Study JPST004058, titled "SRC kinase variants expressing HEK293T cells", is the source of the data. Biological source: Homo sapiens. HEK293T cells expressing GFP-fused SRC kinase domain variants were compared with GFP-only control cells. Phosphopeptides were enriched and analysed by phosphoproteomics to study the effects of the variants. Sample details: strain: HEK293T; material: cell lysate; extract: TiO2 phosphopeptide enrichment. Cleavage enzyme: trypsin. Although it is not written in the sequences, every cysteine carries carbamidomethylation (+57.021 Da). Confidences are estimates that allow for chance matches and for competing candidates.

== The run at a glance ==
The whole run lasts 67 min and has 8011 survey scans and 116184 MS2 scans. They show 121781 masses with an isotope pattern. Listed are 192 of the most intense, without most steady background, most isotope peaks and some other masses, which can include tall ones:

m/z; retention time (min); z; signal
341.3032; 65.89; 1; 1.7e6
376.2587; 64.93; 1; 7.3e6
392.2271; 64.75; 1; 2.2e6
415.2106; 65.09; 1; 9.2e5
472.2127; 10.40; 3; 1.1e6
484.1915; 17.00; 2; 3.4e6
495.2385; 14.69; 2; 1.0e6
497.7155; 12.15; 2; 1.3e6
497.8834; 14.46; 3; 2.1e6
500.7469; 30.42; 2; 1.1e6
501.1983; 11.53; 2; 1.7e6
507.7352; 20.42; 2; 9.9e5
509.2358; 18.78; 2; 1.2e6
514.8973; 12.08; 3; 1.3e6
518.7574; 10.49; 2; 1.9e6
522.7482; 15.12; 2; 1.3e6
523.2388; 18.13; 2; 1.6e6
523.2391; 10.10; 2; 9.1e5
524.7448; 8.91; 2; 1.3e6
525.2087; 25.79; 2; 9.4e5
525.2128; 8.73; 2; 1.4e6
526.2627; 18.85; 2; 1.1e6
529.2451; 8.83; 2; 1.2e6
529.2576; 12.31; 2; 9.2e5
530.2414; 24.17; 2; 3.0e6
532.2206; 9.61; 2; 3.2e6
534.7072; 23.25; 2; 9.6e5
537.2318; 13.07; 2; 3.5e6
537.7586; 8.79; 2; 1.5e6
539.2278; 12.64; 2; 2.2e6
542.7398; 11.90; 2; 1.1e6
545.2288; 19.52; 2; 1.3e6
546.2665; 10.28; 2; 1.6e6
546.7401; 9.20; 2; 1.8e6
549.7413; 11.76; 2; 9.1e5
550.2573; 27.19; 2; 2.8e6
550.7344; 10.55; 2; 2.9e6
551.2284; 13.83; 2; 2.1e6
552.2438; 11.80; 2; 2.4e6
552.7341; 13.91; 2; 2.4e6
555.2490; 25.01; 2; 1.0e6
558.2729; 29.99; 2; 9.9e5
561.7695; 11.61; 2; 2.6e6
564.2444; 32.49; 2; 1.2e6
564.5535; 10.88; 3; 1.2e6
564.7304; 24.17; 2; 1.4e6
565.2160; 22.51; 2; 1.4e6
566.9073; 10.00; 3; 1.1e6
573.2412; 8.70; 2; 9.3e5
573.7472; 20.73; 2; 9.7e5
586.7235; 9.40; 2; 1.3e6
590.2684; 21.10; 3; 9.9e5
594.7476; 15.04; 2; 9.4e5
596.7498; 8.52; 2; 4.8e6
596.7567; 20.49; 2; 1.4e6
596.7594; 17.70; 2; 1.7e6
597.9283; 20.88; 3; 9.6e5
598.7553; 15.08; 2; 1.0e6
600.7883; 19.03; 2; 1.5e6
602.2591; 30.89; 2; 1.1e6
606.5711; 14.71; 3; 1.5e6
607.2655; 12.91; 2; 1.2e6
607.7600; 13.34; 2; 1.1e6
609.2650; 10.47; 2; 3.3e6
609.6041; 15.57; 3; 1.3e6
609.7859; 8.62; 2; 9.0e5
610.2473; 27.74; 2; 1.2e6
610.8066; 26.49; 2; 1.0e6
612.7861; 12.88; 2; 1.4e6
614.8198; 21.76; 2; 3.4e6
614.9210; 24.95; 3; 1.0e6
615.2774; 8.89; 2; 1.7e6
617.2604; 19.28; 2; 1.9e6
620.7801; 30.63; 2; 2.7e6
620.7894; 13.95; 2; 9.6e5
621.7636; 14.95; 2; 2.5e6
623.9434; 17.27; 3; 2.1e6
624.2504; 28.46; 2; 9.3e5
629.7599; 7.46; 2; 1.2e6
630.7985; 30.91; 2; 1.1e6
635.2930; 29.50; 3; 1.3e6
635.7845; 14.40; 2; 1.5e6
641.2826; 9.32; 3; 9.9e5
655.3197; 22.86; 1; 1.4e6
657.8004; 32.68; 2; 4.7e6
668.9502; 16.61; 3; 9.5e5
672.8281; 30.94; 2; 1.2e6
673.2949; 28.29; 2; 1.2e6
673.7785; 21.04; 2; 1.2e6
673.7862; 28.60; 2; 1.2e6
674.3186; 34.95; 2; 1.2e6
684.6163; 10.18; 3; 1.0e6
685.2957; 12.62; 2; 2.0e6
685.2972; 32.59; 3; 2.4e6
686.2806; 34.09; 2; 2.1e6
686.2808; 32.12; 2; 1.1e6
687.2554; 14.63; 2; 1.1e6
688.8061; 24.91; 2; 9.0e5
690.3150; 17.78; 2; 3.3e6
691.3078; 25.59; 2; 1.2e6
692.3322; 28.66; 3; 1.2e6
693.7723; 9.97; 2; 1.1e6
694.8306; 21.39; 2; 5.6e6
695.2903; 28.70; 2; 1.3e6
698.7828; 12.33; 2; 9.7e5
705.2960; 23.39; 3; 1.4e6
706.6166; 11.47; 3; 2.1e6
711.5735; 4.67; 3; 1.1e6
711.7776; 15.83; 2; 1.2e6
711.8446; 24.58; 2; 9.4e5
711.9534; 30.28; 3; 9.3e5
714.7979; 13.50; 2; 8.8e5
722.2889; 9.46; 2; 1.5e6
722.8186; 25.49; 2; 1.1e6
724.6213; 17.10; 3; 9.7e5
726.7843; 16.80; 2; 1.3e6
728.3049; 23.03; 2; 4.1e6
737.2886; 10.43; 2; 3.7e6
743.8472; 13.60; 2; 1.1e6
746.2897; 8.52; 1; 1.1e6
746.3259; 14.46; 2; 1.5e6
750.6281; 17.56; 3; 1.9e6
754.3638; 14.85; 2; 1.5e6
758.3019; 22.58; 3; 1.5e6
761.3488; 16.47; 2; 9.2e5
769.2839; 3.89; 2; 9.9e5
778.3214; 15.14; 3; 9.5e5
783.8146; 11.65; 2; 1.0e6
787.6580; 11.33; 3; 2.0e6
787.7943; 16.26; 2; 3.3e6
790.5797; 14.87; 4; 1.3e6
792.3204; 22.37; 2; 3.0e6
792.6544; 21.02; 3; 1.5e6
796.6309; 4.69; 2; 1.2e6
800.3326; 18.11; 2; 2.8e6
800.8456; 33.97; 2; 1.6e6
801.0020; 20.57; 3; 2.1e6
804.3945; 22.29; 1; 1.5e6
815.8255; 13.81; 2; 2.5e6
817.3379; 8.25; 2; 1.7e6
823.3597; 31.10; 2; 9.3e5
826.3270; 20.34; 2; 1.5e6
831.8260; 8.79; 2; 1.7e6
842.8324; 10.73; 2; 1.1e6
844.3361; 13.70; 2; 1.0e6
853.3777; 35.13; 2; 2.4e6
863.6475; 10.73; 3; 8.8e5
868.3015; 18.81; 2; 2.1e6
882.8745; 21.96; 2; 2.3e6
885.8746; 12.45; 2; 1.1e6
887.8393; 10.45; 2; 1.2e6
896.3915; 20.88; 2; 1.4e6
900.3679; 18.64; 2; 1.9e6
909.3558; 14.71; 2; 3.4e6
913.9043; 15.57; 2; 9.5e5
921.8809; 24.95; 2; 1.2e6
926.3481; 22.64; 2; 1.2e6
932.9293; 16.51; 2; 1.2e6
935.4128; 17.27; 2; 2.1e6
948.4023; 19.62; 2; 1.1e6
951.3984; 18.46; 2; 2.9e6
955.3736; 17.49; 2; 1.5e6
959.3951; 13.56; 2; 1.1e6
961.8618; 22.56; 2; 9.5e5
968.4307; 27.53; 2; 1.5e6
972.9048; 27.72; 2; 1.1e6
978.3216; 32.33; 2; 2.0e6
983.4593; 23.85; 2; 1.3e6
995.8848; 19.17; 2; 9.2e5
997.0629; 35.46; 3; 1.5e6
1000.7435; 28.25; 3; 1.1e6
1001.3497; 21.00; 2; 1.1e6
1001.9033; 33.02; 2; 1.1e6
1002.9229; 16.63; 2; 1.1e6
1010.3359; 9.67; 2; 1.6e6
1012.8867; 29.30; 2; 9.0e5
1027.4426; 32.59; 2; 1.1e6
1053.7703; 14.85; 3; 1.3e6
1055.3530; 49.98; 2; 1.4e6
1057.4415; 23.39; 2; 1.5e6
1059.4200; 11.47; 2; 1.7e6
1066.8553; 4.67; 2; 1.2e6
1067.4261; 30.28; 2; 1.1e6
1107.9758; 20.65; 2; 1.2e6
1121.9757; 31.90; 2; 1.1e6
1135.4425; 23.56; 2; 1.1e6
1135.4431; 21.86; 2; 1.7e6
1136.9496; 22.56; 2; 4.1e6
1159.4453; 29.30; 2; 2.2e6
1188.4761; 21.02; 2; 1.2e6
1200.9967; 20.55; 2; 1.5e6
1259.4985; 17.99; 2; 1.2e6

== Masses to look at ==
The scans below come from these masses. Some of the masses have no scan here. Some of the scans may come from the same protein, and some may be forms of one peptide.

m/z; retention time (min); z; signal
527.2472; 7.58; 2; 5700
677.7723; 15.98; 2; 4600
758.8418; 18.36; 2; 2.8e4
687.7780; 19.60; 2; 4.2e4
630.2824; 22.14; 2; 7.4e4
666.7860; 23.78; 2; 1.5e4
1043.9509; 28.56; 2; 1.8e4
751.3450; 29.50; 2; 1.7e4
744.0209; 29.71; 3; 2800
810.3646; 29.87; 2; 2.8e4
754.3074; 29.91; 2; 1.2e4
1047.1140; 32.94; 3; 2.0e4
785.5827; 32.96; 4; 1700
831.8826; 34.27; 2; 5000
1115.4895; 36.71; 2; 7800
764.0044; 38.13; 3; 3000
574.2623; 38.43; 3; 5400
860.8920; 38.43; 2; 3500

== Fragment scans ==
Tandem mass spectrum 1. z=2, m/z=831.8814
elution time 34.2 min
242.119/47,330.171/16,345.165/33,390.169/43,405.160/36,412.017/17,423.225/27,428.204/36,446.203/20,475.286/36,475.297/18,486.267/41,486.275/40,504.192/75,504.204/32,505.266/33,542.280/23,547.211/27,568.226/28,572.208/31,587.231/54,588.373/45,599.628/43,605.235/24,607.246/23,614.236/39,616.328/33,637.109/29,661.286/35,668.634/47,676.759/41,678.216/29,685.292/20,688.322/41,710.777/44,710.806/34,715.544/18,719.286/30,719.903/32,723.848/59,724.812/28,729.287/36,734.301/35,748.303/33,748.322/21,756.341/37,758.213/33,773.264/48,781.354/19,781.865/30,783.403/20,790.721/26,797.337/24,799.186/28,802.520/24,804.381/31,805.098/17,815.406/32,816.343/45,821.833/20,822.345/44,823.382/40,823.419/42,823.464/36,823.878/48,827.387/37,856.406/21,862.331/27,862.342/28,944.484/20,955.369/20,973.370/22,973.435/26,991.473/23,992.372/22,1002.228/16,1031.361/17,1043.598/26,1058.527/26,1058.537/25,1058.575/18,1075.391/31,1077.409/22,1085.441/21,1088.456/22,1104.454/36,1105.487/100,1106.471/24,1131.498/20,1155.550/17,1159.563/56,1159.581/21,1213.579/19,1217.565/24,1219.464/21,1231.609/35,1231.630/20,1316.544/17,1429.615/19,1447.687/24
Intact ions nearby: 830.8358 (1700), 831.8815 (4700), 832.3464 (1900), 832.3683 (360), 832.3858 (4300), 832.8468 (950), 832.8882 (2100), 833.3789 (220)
ID: TDSEATNIY(ph)LQLSK 0.99
Source protein: RecQ-like DNA helicase BLM (BLM, P54132)
Peak assignments:
y4: 475.29
b5: 504.19
b6-H2O: 587.23
y5: 588.37
b6: 605.24
b7: 719.29
y12++: 723.85
y13++: 781.35
precursor-NH3++: 823.38
precursor-NH3++ isotope: 823.88
y7: 944.48
y8: 1058.53
b9: 1075.39
y9: 1159.58
y10-NH3: 1213.58
b11: 1316.54
b12: 1429.62

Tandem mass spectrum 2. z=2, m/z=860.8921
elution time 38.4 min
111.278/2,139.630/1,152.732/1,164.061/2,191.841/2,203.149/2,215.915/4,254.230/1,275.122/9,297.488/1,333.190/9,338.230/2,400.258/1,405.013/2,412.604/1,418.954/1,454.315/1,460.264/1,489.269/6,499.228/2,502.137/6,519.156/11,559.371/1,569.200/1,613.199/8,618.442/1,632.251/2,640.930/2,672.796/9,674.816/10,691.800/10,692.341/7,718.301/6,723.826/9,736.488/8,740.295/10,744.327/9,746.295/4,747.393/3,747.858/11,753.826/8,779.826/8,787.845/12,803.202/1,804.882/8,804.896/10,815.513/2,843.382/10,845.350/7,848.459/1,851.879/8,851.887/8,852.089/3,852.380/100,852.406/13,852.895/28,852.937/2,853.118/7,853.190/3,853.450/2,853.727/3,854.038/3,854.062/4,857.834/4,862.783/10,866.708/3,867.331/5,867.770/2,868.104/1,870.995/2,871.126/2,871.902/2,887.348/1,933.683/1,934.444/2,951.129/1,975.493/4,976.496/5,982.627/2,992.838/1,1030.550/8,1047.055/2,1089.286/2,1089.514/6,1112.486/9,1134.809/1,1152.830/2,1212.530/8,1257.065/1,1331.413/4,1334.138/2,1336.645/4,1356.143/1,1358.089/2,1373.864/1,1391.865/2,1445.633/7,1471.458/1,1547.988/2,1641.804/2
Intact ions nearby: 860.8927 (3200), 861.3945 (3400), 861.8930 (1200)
ID: QFY(ph)INVEREEWK 0.99
Source protein: Eukaryotic initiation factor 4A-I (EIF4A1, P60842) (or a close relative)
Peak assignments:
y2: 333.19
b3-NH3: 502.14
b3: 519.16
b4: 632.25
b5: 746.30
y5: 747.39
b11++: 787.85
b6: 845.35
precursor-H2O++: 851.89
precursor-NH3++: 852.38
y7: 975.49
y8: 1089.51
b8-H2O: 1112.49
y10: 1445.63

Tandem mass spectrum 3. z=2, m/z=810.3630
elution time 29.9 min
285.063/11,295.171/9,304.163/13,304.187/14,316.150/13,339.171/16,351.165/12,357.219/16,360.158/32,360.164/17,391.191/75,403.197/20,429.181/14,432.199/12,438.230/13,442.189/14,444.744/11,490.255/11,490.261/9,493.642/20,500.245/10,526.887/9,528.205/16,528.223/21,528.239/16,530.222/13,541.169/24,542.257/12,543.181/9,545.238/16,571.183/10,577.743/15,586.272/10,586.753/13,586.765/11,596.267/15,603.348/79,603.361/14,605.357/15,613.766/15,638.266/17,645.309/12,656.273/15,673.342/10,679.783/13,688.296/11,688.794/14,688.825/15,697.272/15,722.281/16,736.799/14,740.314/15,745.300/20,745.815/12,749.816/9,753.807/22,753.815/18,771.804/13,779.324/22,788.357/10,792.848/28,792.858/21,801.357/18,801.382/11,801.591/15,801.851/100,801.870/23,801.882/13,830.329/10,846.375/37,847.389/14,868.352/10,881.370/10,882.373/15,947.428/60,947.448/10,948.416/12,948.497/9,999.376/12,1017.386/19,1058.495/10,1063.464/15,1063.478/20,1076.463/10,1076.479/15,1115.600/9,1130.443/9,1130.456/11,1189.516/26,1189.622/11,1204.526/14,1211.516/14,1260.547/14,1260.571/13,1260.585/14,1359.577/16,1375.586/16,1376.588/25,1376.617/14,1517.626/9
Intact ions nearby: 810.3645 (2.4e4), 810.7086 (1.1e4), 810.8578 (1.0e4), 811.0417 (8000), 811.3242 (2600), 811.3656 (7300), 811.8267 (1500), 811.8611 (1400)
ID: IMDANQTY(ph)LVSER 0.99
Source protein: FAS-associated factor 2 (FAF2, Q96CS3)
Peak assignments:
y2: 304.16
internal VSE: 316.15
b3: 360.16
y3: 391.19
y4: 490.26
b5-NH3: 528.21
b5: 545.24
y9-NH3++: 586.75
y5: 603.35
b6-NH3: 656.27
y11-NH3++: 679.78
y11++: 688.30
y11++ isotope: 688.79
y12-NH3++: 745.30
y12++: 753.82
precursor-H2O++: 801.36
precursor-NH3++: 801.85
y6: 846.38
y7: 947.43
b8-H2O: 999.38
b8: 1017.39
b9: 1130.46
y9: 1189.52
b10-H2O: 1211.52
y10: 1260.57
y11: 1375.59
y11 isotope: 1376.59

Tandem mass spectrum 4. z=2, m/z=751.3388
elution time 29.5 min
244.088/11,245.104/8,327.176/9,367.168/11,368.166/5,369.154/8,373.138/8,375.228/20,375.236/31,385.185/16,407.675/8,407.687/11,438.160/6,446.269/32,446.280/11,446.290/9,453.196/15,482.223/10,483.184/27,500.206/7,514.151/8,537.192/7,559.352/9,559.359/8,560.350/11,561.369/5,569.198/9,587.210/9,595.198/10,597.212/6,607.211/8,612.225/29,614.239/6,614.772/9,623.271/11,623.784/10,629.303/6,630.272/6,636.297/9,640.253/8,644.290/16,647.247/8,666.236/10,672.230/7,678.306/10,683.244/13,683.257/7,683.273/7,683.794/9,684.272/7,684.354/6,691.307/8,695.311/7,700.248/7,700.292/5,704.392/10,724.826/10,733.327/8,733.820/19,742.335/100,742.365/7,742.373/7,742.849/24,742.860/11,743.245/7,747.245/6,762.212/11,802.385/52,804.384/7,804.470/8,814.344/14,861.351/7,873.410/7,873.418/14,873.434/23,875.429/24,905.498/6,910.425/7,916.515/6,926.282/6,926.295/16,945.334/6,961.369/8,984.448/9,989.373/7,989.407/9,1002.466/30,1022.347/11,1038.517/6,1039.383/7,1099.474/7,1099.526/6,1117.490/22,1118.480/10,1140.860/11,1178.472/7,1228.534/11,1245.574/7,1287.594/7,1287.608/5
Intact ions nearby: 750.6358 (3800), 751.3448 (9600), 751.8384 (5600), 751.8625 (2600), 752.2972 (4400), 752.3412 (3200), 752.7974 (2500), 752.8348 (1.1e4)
ID: QQQDEAY(ph)LASLR 0.99
Source protein: FAS-associated factor 2 (FAF2, Q96CS3)
Peak assignments:
b3-H2O: 367.17
internal QDE: 373.14
y3: 375.24
b3: 385.19
y4: 446.27
b4-NH3: 483.18
b4: 500.21
y5: 559.36
b5-NH3: 612.23
y10-NH3++: 614.77
y10++: 623.27
y11-H2O++: 678.31
b6-NH3: 683.26
b6: 700.29
precursor-H2O++: 742.34
y6: 802.39
y7: 873.42
b7-NH3: 926.30
y8-H2O: 984.45
y8: 1002.47
b8-NH3: 1039.38
y9-H2O: 1099.47
y9: 1117.49
y10-NH3: 1228.53
y10: 1245.57

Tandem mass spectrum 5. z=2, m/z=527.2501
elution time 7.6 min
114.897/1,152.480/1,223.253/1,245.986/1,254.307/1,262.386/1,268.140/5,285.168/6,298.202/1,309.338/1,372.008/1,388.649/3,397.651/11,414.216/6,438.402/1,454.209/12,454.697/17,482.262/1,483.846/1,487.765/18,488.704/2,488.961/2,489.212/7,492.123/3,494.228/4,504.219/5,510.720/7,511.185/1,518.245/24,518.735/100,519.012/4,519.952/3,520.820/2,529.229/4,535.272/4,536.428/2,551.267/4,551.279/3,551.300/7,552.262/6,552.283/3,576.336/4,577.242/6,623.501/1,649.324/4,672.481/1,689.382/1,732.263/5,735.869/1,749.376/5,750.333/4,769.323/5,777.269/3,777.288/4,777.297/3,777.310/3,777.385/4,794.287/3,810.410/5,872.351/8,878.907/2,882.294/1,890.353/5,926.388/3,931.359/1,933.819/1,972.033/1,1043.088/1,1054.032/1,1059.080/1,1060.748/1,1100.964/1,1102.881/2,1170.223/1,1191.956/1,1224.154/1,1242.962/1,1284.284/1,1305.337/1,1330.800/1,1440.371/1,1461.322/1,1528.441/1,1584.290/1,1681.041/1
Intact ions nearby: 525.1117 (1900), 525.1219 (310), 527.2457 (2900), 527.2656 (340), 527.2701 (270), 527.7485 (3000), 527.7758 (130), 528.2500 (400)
ID: QREHY(ph)LK 0.95
Source protein: Cilia- and flagella-associated protein 36 (CFAP36, Q96G28)
Peak assignments:
b2-NH3: 268.14
b2: 285.17
b5-H2O++: 388.65
b5++: 397.65
b3: 414.22
y6-H2O++: 454.21
y6-NH3++: 454.70
precursor-H2O++: 518.25
precursor-NH3++: 518.74
b4: 551.27
y5: 769.32
b5-NH3: 777.27
b5: 794.29
b6-NH3: 890.35

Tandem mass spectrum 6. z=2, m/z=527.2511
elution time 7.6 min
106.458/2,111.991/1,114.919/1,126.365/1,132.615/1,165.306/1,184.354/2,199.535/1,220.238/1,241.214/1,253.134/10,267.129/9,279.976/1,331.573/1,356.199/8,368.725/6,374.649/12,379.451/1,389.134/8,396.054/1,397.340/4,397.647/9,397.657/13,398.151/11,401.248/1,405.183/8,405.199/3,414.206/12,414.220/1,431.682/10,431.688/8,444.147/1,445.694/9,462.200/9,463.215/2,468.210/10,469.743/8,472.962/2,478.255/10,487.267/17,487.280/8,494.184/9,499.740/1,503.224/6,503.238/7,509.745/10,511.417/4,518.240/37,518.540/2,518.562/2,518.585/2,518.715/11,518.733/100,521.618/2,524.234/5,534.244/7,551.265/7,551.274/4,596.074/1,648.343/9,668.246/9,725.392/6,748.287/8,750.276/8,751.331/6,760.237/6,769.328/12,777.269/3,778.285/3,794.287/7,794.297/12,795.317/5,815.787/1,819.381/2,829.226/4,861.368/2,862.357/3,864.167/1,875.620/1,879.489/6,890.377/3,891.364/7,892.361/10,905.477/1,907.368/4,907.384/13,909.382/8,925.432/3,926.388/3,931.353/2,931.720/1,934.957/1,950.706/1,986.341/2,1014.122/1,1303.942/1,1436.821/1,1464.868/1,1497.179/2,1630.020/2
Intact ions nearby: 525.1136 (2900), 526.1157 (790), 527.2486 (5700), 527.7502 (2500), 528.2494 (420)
Same precursor as scan 5 and at about the same time. The peaks in common include scan 5's b3, b4, b5, b5++ and y5.
ID: QREHY(ph)LK 0.95
Source protein: Cilia- and flagella-associated protein 36 (CFAP36, Q96G28)
Peak assignments:
b4-H2O++: 267.13
b5-NH3++: 389.13
b5++: 397.66
b3: 414.21
y6++: 463.22
precursor-H3PO4++: 478.26
y3: 503.22
precursor-H2O++: 518.24
precursor-NH3++: 518.73
b4-NH3: 534.24
b4: 551.27
y5-H2O: 751.33
y5: 769.33
b5-NH3: 777.27
b5: 794.30
b6: 907.38
y6: 925.43

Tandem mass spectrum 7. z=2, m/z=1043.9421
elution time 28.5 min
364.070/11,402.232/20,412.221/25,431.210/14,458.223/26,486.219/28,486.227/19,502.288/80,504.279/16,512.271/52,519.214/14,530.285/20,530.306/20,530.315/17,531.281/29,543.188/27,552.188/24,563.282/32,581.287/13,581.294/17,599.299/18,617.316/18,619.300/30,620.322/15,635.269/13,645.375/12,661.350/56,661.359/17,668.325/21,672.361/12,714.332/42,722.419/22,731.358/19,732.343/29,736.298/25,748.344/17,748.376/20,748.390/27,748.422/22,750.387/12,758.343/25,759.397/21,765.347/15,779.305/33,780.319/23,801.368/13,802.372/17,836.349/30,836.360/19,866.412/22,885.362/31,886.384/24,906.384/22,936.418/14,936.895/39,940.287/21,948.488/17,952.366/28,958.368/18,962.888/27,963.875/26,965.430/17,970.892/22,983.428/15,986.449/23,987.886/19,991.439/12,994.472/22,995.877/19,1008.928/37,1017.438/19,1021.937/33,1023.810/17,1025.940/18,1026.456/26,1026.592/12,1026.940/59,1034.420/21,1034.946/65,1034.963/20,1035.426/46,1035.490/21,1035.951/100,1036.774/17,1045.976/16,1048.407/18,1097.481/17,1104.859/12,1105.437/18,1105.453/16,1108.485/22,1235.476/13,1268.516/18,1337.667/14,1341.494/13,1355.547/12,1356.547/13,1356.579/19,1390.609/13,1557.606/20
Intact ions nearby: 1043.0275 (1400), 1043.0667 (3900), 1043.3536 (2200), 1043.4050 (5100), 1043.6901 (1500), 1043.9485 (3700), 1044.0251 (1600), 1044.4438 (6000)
ID: VDTTLSDSYNY(ph)SGTENLK 0.50 / VDTTLSDSY(ph)NYSGTENLK 0.40
Positional isomers that this scan does not fully resolve.
Source protein: Zinc finger FYVE domain-containing protein 16 (ZFYVE16, Q7Z3T8)
Peak assignments for the first candidate:
internal DTTL: 431.21
internal TENL: 458.22
a5: 502.29
b5-H2O: 512.27
b5: 530.29
b6-H2O: 599.30
b6: 617.32
y6: 661.35
b7-H2O: 714.33
y7-NH3: 731.36
b7: 732.34
y7: 748.39
y13++: 779.31
b8-H2O: 801.37
y15++: 886.38
y16++: 936.90
precursor-H2O++: 1034.95
precursor-NH3++: 1035.43
y9: 1105.45
y10: 1268.52
y11: 1355.55
y11 isotope: 1356.55
y13: 1557.61

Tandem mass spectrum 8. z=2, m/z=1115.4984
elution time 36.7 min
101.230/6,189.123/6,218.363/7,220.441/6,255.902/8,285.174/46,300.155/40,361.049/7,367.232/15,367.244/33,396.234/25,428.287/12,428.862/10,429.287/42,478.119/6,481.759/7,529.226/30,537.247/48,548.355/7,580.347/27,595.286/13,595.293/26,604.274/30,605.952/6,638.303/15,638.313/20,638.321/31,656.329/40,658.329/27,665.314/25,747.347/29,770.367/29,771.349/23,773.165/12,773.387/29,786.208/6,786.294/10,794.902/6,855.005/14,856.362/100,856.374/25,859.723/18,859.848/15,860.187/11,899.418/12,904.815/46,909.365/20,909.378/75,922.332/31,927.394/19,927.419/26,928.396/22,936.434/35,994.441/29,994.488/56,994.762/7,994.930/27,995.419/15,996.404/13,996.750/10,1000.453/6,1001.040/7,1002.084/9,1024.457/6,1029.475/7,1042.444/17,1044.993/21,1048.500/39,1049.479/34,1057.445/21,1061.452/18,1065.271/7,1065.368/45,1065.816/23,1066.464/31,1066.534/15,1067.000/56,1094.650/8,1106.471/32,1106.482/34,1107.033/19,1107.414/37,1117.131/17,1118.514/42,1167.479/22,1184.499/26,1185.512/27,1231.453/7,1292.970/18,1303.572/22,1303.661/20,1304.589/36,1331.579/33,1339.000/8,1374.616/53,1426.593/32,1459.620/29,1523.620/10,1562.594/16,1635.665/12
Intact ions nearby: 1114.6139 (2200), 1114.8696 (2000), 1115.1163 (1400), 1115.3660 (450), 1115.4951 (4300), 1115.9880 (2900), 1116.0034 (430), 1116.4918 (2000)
ID: EIGINEDQFQEACTS(ph)PLAK 0.98
Source protein: Cilia- and flagella-associated protein 36 (CFAP36, Q96G28)
Peak assignments:
b3: 300.16
y4: 428.29
y5: 595.29
b6-H2O: 638.31
b6: 656.33
b7: 771.35
y7: 856.36
b8: 899.42
y15++: 909.38
y8: 927.39
y8 isotope: 928.40
y17++: 994.44
y18-NH3++: 1042.44
precursor-H2O++: 1106.48
y10-NH3: 1167.48
y10: 1184.50
y10 isotope: 1185.51
b11: 1303.57
y11: 1331.58
b12: 1374.62
y12: 1459.62
b14: 1635.67

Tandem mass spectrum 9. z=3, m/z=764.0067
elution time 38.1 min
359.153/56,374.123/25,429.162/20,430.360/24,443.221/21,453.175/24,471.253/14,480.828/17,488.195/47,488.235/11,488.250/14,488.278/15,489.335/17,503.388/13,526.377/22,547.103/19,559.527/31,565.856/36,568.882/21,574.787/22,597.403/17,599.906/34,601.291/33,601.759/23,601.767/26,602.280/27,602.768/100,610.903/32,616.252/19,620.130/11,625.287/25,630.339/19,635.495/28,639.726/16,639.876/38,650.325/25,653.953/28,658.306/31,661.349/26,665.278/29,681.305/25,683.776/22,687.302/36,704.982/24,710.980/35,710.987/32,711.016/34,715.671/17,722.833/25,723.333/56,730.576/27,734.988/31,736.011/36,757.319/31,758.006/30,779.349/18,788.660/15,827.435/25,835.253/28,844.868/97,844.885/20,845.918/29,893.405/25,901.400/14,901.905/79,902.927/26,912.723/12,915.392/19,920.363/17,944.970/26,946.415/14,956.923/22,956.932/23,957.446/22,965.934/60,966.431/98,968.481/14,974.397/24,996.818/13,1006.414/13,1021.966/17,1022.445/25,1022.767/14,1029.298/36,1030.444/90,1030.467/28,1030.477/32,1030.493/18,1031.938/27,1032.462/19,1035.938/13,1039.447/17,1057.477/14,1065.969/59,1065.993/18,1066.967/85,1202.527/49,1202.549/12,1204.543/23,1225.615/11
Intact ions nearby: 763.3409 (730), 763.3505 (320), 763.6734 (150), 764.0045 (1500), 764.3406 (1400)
ID: SAAEELDEEIPVSSHY(ph)FASK isolated at M+1 0.90
Source protein: RecQ-like DNA helicase BLM (BLM, P54132)
Peak assignments:
b4: 359.15
internal DEE: 374.12
b5: 488.20
b6: 601.29
y10++: 601.77
y11++: 658.31
y17+++: 687.30
y18+++: 710.98
y12++: 722.83
y12++ isotope: 723.33
precursor-NH3+++: 758.01
y14++: 844.87
y15++: 901.40
y15++ isotope: 901.91
y16-H2O++: 956.92
y16++: 965.93
y16++ isotope: 966.43
b9: 974.40
y8: 1006.41
y17++: 1030.44
y18++: 1065.97
y10: 1202.53

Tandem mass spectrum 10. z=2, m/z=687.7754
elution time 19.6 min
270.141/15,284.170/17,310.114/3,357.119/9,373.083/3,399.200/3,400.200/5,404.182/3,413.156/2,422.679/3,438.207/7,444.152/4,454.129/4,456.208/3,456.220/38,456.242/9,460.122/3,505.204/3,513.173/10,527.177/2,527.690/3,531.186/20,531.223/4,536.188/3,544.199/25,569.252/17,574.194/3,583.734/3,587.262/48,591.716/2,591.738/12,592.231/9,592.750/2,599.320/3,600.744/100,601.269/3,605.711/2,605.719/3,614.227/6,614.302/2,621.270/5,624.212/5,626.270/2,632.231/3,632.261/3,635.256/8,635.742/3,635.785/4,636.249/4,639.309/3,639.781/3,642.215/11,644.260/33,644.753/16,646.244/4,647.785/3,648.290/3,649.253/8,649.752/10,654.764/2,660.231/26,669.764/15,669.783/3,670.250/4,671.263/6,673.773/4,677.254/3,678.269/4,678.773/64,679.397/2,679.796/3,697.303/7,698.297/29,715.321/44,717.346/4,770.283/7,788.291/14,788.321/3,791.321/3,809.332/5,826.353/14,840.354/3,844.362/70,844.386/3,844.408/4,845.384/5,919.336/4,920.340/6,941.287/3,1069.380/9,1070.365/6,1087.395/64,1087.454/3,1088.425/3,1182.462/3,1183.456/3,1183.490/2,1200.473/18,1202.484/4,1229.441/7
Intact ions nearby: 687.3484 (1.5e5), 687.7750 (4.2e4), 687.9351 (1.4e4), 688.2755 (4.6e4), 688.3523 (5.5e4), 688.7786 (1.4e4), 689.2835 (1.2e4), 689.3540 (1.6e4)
ID: SSLY(ph)EQMGDHK 0.99
Source protein: General transcription factor 3C polypeptide 3 (GTF3C3, Q9Y5Q9)
Peak assignments:
b3-H2O: 270.14
y2: 284.17
internal GDH: 310.11
internal LY(ph): 357.12
internal Y(ph)E: 373.08
y3: 399.20
y4-H2O: 438.21
internal SLY(ph): 444.15
y4: 456.22
b4-H2O: 513.17
b4: 531.19
y8++: 544.20
y5-H2O: 569.25
y5: 587.26
y9-H2O++: 591.74
y9-NH3++: 592.23
y9++: 600.74
b10-H2O++: 605.72
internal LY(ph)EQ: 614.23
a5: 632.23
y10-H2O++: 635.26
y10-NH3++: 635.74
y10-NH3++ isotope: 636.25
b5-H2O: 642.22
y10++: 644.26
b5: 660.23
precursor-H2O++: 678.77
y6-H2O: 697.30
y6-NH3: 698.30
y6: 715.32
b6-H2O: 770.28
b6: 788.29
y7-H2O: 826.35
y7: 844.36
b7: 919.34
y8-H2O: 1069.38
y8-NH3: 1070.37
y8: 1087.40
y9-H2O: 1182.46
y9-NH3: 1183.46
y9: 1200.47

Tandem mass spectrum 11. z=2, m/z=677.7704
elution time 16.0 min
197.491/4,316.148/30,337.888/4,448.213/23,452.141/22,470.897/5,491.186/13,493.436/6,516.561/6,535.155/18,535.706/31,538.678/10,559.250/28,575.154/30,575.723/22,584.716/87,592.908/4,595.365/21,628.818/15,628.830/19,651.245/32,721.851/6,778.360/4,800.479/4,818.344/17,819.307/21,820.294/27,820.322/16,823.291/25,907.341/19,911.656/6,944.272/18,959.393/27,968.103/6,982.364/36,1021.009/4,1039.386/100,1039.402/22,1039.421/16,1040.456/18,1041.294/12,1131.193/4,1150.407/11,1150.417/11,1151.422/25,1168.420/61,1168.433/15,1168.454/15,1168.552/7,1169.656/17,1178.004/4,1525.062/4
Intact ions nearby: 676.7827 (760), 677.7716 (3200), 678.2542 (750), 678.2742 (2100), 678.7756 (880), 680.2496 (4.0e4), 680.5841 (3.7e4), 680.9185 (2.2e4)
ID: SVEGYY(ph)QESGR 0.95
Source protein: RecQ-like DNA helicase BLM (BLM, P54132)
Peak assignments:
b3: 316.15
y4: 448.21
internal YY(ph)Q: 535.16
y5-NH3: 559.25
y9-H2O++: 575.72
y9++: 584.72
y6: 819.31
b7: 907.34
y7: 982.36
y8: 1039.39
y9-H2O: 1150.42
y9-NH3: 1151.42
y9: 1168.43

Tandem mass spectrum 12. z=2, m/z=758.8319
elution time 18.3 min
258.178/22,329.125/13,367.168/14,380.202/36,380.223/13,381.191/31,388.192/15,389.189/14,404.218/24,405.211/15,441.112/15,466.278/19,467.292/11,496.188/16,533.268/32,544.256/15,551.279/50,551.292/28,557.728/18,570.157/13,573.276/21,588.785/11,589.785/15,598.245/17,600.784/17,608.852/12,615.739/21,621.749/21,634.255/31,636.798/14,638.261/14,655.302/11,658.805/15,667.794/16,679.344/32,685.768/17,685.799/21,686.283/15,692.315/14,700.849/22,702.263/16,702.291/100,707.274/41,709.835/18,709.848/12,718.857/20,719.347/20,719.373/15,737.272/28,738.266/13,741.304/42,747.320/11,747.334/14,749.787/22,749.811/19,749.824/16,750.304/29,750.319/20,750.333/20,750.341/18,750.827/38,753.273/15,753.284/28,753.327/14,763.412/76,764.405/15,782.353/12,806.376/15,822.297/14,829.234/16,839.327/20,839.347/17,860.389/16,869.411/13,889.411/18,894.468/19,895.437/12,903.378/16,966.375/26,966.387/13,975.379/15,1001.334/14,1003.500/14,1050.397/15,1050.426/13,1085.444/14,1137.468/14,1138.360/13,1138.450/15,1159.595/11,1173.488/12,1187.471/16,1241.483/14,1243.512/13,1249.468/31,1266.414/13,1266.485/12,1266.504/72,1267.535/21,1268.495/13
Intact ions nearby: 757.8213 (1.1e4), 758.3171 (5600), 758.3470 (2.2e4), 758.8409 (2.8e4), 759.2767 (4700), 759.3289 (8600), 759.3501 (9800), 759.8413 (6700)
ID: LHEY(ph)NTQFQEK 0.99
Source protein: Phosphatidylinositol 3-kinase regulatory subunit alpha (PIK3R1, P27986)
Peak assignments:
y3: 404.22
y4-H2O: 533.27
y4: 551.28
y5: 679.34
b10++: 685.77
y10++: 702.29
precursor-H3PO4++: 709.84
b5: 737.27
precursor-H2O++: 749.82
precursor-NH3++: 750.32
precursor-H2O++ isotope: 750.33
b7: 966.38
y8: 1137.47
b9: 1241.48
y9-NH3: 1249.47
y9: 1266.50

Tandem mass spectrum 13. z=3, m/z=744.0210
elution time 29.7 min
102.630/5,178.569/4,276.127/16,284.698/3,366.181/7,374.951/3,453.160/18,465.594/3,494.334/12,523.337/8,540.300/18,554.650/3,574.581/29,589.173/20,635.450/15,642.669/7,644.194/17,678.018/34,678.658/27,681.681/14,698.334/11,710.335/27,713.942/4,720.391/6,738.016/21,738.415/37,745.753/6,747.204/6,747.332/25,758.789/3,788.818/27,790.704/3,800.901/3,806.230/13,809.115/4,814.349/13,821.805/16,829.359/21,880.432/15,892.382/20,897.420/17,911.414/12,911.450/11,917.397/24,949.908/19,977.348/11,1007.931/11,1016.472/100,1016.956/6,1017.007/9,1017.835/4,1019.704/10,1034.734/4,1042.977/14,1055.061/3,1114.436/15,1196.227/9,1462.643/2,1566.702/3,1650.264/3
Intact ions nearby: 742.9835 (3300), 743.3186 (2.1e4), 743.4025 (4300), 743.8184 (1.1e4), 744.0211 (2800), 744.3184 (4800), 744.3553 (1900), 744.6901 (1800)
ID: TPPLITDYREY(ph)HTDTTVK 0.45 / TPPLITDY(ph)REYHTDTTVK 0.15 / none of these 0.40
Positional isomers that this scan does not fully resolve.
Source protein: DNA topoisomerase 2-alpha (TOP2A, P11388), if the peptide is right
Peak assignments for the first candidate:
internal PLITD: 540.30
y17+++: 710.34
b7-H2O: 720.39
precursor-H2O+++: 738.02
b7: 738.42
y14++: 911.41
y16++: 1016.47
b12: 1566.70

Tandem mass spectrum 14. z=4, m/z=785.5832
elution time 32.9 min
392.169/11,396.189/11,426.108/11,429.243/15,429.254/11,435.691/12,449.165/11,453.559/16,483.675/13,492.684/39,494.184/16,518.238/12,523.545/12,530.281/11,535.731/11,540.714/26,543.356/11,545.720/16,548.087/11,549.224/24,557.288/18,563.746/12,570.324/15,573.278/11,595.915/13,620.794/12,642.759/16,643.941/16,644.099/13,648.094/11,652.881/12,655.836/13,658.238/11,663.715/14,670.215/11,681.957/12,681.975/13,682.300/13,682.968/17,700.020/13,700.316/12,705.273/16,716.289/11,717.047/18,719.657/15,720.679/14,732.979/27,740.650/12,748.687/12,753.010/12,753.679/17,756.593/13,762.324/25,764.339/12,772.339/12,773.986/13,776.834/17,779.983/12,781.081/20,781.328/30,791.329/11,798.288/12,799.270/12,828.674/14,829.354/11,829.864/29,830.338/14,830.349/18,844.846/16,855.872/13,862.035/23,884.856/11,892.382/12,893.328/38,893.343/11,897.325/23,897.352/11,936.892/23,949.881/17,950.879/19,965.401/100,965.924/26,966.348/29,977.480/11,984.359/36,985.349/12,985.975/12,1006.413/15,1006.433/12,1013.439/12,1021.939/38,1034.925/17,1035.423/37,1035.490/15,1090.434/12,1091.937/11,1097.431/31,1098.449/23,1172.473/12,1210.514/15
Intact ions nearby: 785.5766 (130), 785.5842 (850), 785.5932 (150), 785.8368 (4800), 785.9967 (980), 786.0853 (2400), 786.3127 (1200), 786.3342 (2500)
ID: KDS(ph)EEEVSLLGSQDIEEGNHQVEDGCR 0.90
Source protein: V-type proton ATPase 116 kDa subunit a 2 (ATP6V0A2, Q9Y487)
Peak assignments:
y3: 392.17
b7++: 449.17
b8-H2O++: 483.68
b8++: 492.68
b9-NH3++: 540.71
b9++: 549.22
y15+++: 595.92
y17+++: 643.94
precursor-H2O++++: 781.08
precursor-NH3++++: 781.33
y14++: 829.35
b15++: 855.87
y15-NH3++: 884.86
b7: 897.33
y16++: 936.89
y17++: 965.40
b8-H2O: 966.35
b8: 984.36
b18++: 1013.44
y18++: 1021.94
b9: 1097.43
b10: 1210.51

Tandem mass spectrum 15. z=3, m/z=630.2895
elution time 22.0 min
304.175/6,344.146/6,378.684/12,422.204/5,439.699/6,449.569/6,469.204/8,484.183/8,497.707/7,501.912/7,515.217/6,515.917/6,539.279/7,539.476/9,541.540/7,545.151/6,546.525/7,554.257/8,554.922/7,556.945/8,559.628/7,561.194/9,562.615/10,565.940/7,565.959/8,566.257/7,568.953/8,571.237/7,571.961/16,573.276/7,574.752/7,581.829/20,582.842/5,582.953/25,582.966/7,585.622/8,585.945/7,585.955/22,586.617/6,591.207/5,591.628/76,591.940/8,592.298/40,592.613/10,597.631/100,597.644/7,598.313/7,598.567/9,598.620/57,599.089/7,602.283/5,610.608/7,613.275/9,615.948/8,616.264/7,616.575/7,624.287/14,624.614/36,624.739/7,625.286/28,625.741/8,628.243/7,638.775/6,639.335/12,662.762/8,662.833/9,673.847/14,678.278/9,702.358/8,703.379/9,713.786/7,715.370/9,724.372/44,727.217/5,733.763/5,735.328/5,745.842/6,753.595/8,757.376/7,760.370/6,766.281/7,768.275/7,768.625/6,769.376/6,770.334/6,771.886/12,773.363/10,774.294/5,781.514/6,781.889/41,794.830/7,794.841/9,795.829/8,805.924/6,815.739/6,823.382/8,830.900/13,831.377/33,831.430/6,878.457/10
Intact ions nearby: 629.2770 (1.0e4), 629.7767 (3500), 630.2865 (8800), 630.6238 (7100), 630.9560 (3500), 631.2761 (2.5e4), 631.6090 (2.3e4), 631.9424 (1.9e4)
ID: DLDTS(ph)DRKEDVLSTSK 0.80 / none of these 0.20
Source protein: RecQ-like DNA helicase BLM (BLM, P54132), if the peptide is right
Peak assignments:
b3: 344.15
b8-NH3++: 497.71
y14+++: 554.26
y10++: 581.83
precursor-H3PO4+++: 597.63
precursor-H2O+++: 624.29
precursor-NH3+++: 624.61
b10++: 628.24
y11++: 639.34
y12-H3PO4++: 673.85
y13-H3PO4++: 724.37
b6: 727.22
y13++: 773.36
y14-H3PO4++: 781.89
y8: 878.46

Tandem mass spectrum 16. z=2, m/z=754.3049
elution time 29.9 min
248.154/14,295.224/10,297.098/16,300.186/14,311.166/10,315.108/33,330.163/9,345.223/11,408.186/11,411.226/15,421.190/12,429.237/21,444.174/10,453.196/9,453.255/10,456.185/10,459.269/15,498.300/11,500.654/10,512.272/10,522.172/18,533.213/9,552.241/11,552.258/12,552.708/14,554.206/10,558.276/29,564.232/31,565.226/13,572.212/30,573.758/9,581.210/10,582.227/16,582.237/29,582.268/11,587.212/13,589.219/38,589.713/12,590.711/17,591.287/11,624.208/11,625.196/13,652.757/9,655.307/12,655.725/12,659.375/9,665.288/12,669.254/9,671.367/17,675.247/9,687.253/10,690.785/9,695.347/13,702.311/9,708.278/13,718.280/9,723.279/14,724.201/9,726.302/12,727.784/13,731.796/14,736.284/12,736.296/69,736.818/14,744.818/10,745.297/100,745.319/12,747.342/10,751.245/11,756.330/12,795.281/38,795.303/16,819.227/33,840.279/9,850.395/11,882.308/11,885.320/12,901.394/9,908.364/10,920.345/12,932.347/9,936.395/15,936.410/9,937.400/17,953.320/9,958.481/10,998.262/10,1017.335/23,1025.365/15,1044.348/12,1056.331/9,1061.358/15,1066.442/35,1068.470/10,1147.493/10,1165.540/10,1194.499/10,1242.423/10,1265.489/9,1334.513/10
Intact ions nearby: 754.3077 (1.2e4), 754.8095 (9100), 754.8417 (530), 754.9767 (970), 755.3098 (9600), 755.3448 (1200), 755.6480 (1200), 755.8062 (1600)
ID: GPCQES(ph)FYNLGR 0.70 / GPCQESFY(ph)NLGR 0.20
Positional isomers that this scan does not fully resolve.
Source protein: General transcription factor 3C polypeptide 3 (GTF3C3, Q9Y5Q9)
Peak assignments for the first candidate:
b3-H2O: 297.10
b3: 315.11
y3: 345.22
y4: 459.27
y8++: 533.21
b5-H2O: 554.21
b5: 572.21
precursor-H2O++: 745.30
y7: 936.40
y7 isotope: 937.40

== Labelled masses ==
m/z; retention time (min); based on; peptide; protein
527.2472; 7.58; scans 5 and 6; QREHY(ph)LK; CFAP36
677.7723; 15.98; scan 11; SVEGYY(ph)QESGR; BLM
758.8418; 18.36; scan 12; LHEY(ph)NTQFQEK; PIK3R1
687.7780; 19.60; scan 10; SSLY(ph)EQMGDHK; GTF3C3
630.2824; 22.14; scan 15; DLDTS(ph)DRKEDVLSTSK (uncertain); BLM, if the peptide is right
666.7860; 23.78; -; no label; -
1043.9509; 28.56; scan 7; VDTTLSDSYNY(ph)SGTENLK (site uncertain); ZFYVE16
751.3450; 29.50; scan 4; QQQDEAY(ph)LASLR; FAF2
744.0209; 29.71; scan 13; TPPLITDYREY(ph)HTDTTVK (only a guess); TOP2A, if the peptide is right
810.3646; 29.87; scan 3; IMDANQTY(ph)LVSER; FAF2
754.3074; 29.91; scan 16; GPCQES(ph)FYNLGR (site uncertain); GTF3C3
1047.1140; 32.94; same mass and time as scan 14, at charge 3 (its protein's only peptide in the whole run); KDS(ph)EEEVSLLGSQDIEEGNHQVEDGCR; ATP6V0A2 (rests on one peptide)
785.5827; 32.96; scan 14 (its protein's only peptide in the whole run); KDS(ph)EEEVSLLGSQDIEEGNHQVEDGCR; ATP6V0A2 (rests on one peptide)
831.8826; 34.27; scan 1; TDSEATNIY(ph)LQLSK; BLM
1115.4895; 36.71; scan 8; EIGINEDQFQEACTS(ph)PLAK; CFAP36
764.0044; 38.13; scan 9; SAAEELDEEIPVSSHY(ph)FASK isolated at M+1; BLM
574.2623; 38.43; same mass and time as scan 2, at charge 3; QFY(ph)INVEREEWK; EIF4A1 (or a close relative)
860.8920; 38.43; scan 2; QFY(ph)INVEREEWK; EIF4A1 (or a close relative)

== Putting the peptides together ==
- Scans 1, 9 and 11: 3 peptides of RecQ-like DNA helicase BLM (BLM, P54132). These scans cover residues 742-755, 969-979 and 1310-1329 of its 1417 residues. Scan 15 may belong here too.
- Scans 3 and 4: 2 peptides of FAS-associated factor 2 (FAF2, Q96CS3). These scans cover residues 265-277 and 291-302 of its 445 residues.
- Scans 5, 6 and 8: 2 peptides of Cilia- and flagella-associated protein 36 (CFAP36, Q96G28). These scans cover residues 71-89 and 271-277 of its 342 residues.
- Scans 10 and 16: 2 peptides of General transcription factor 3C polypeptide 3 (GTF3C3, Q9Y5Q9). These scans cover residues 258-268 and 808-819 of its 886 residues.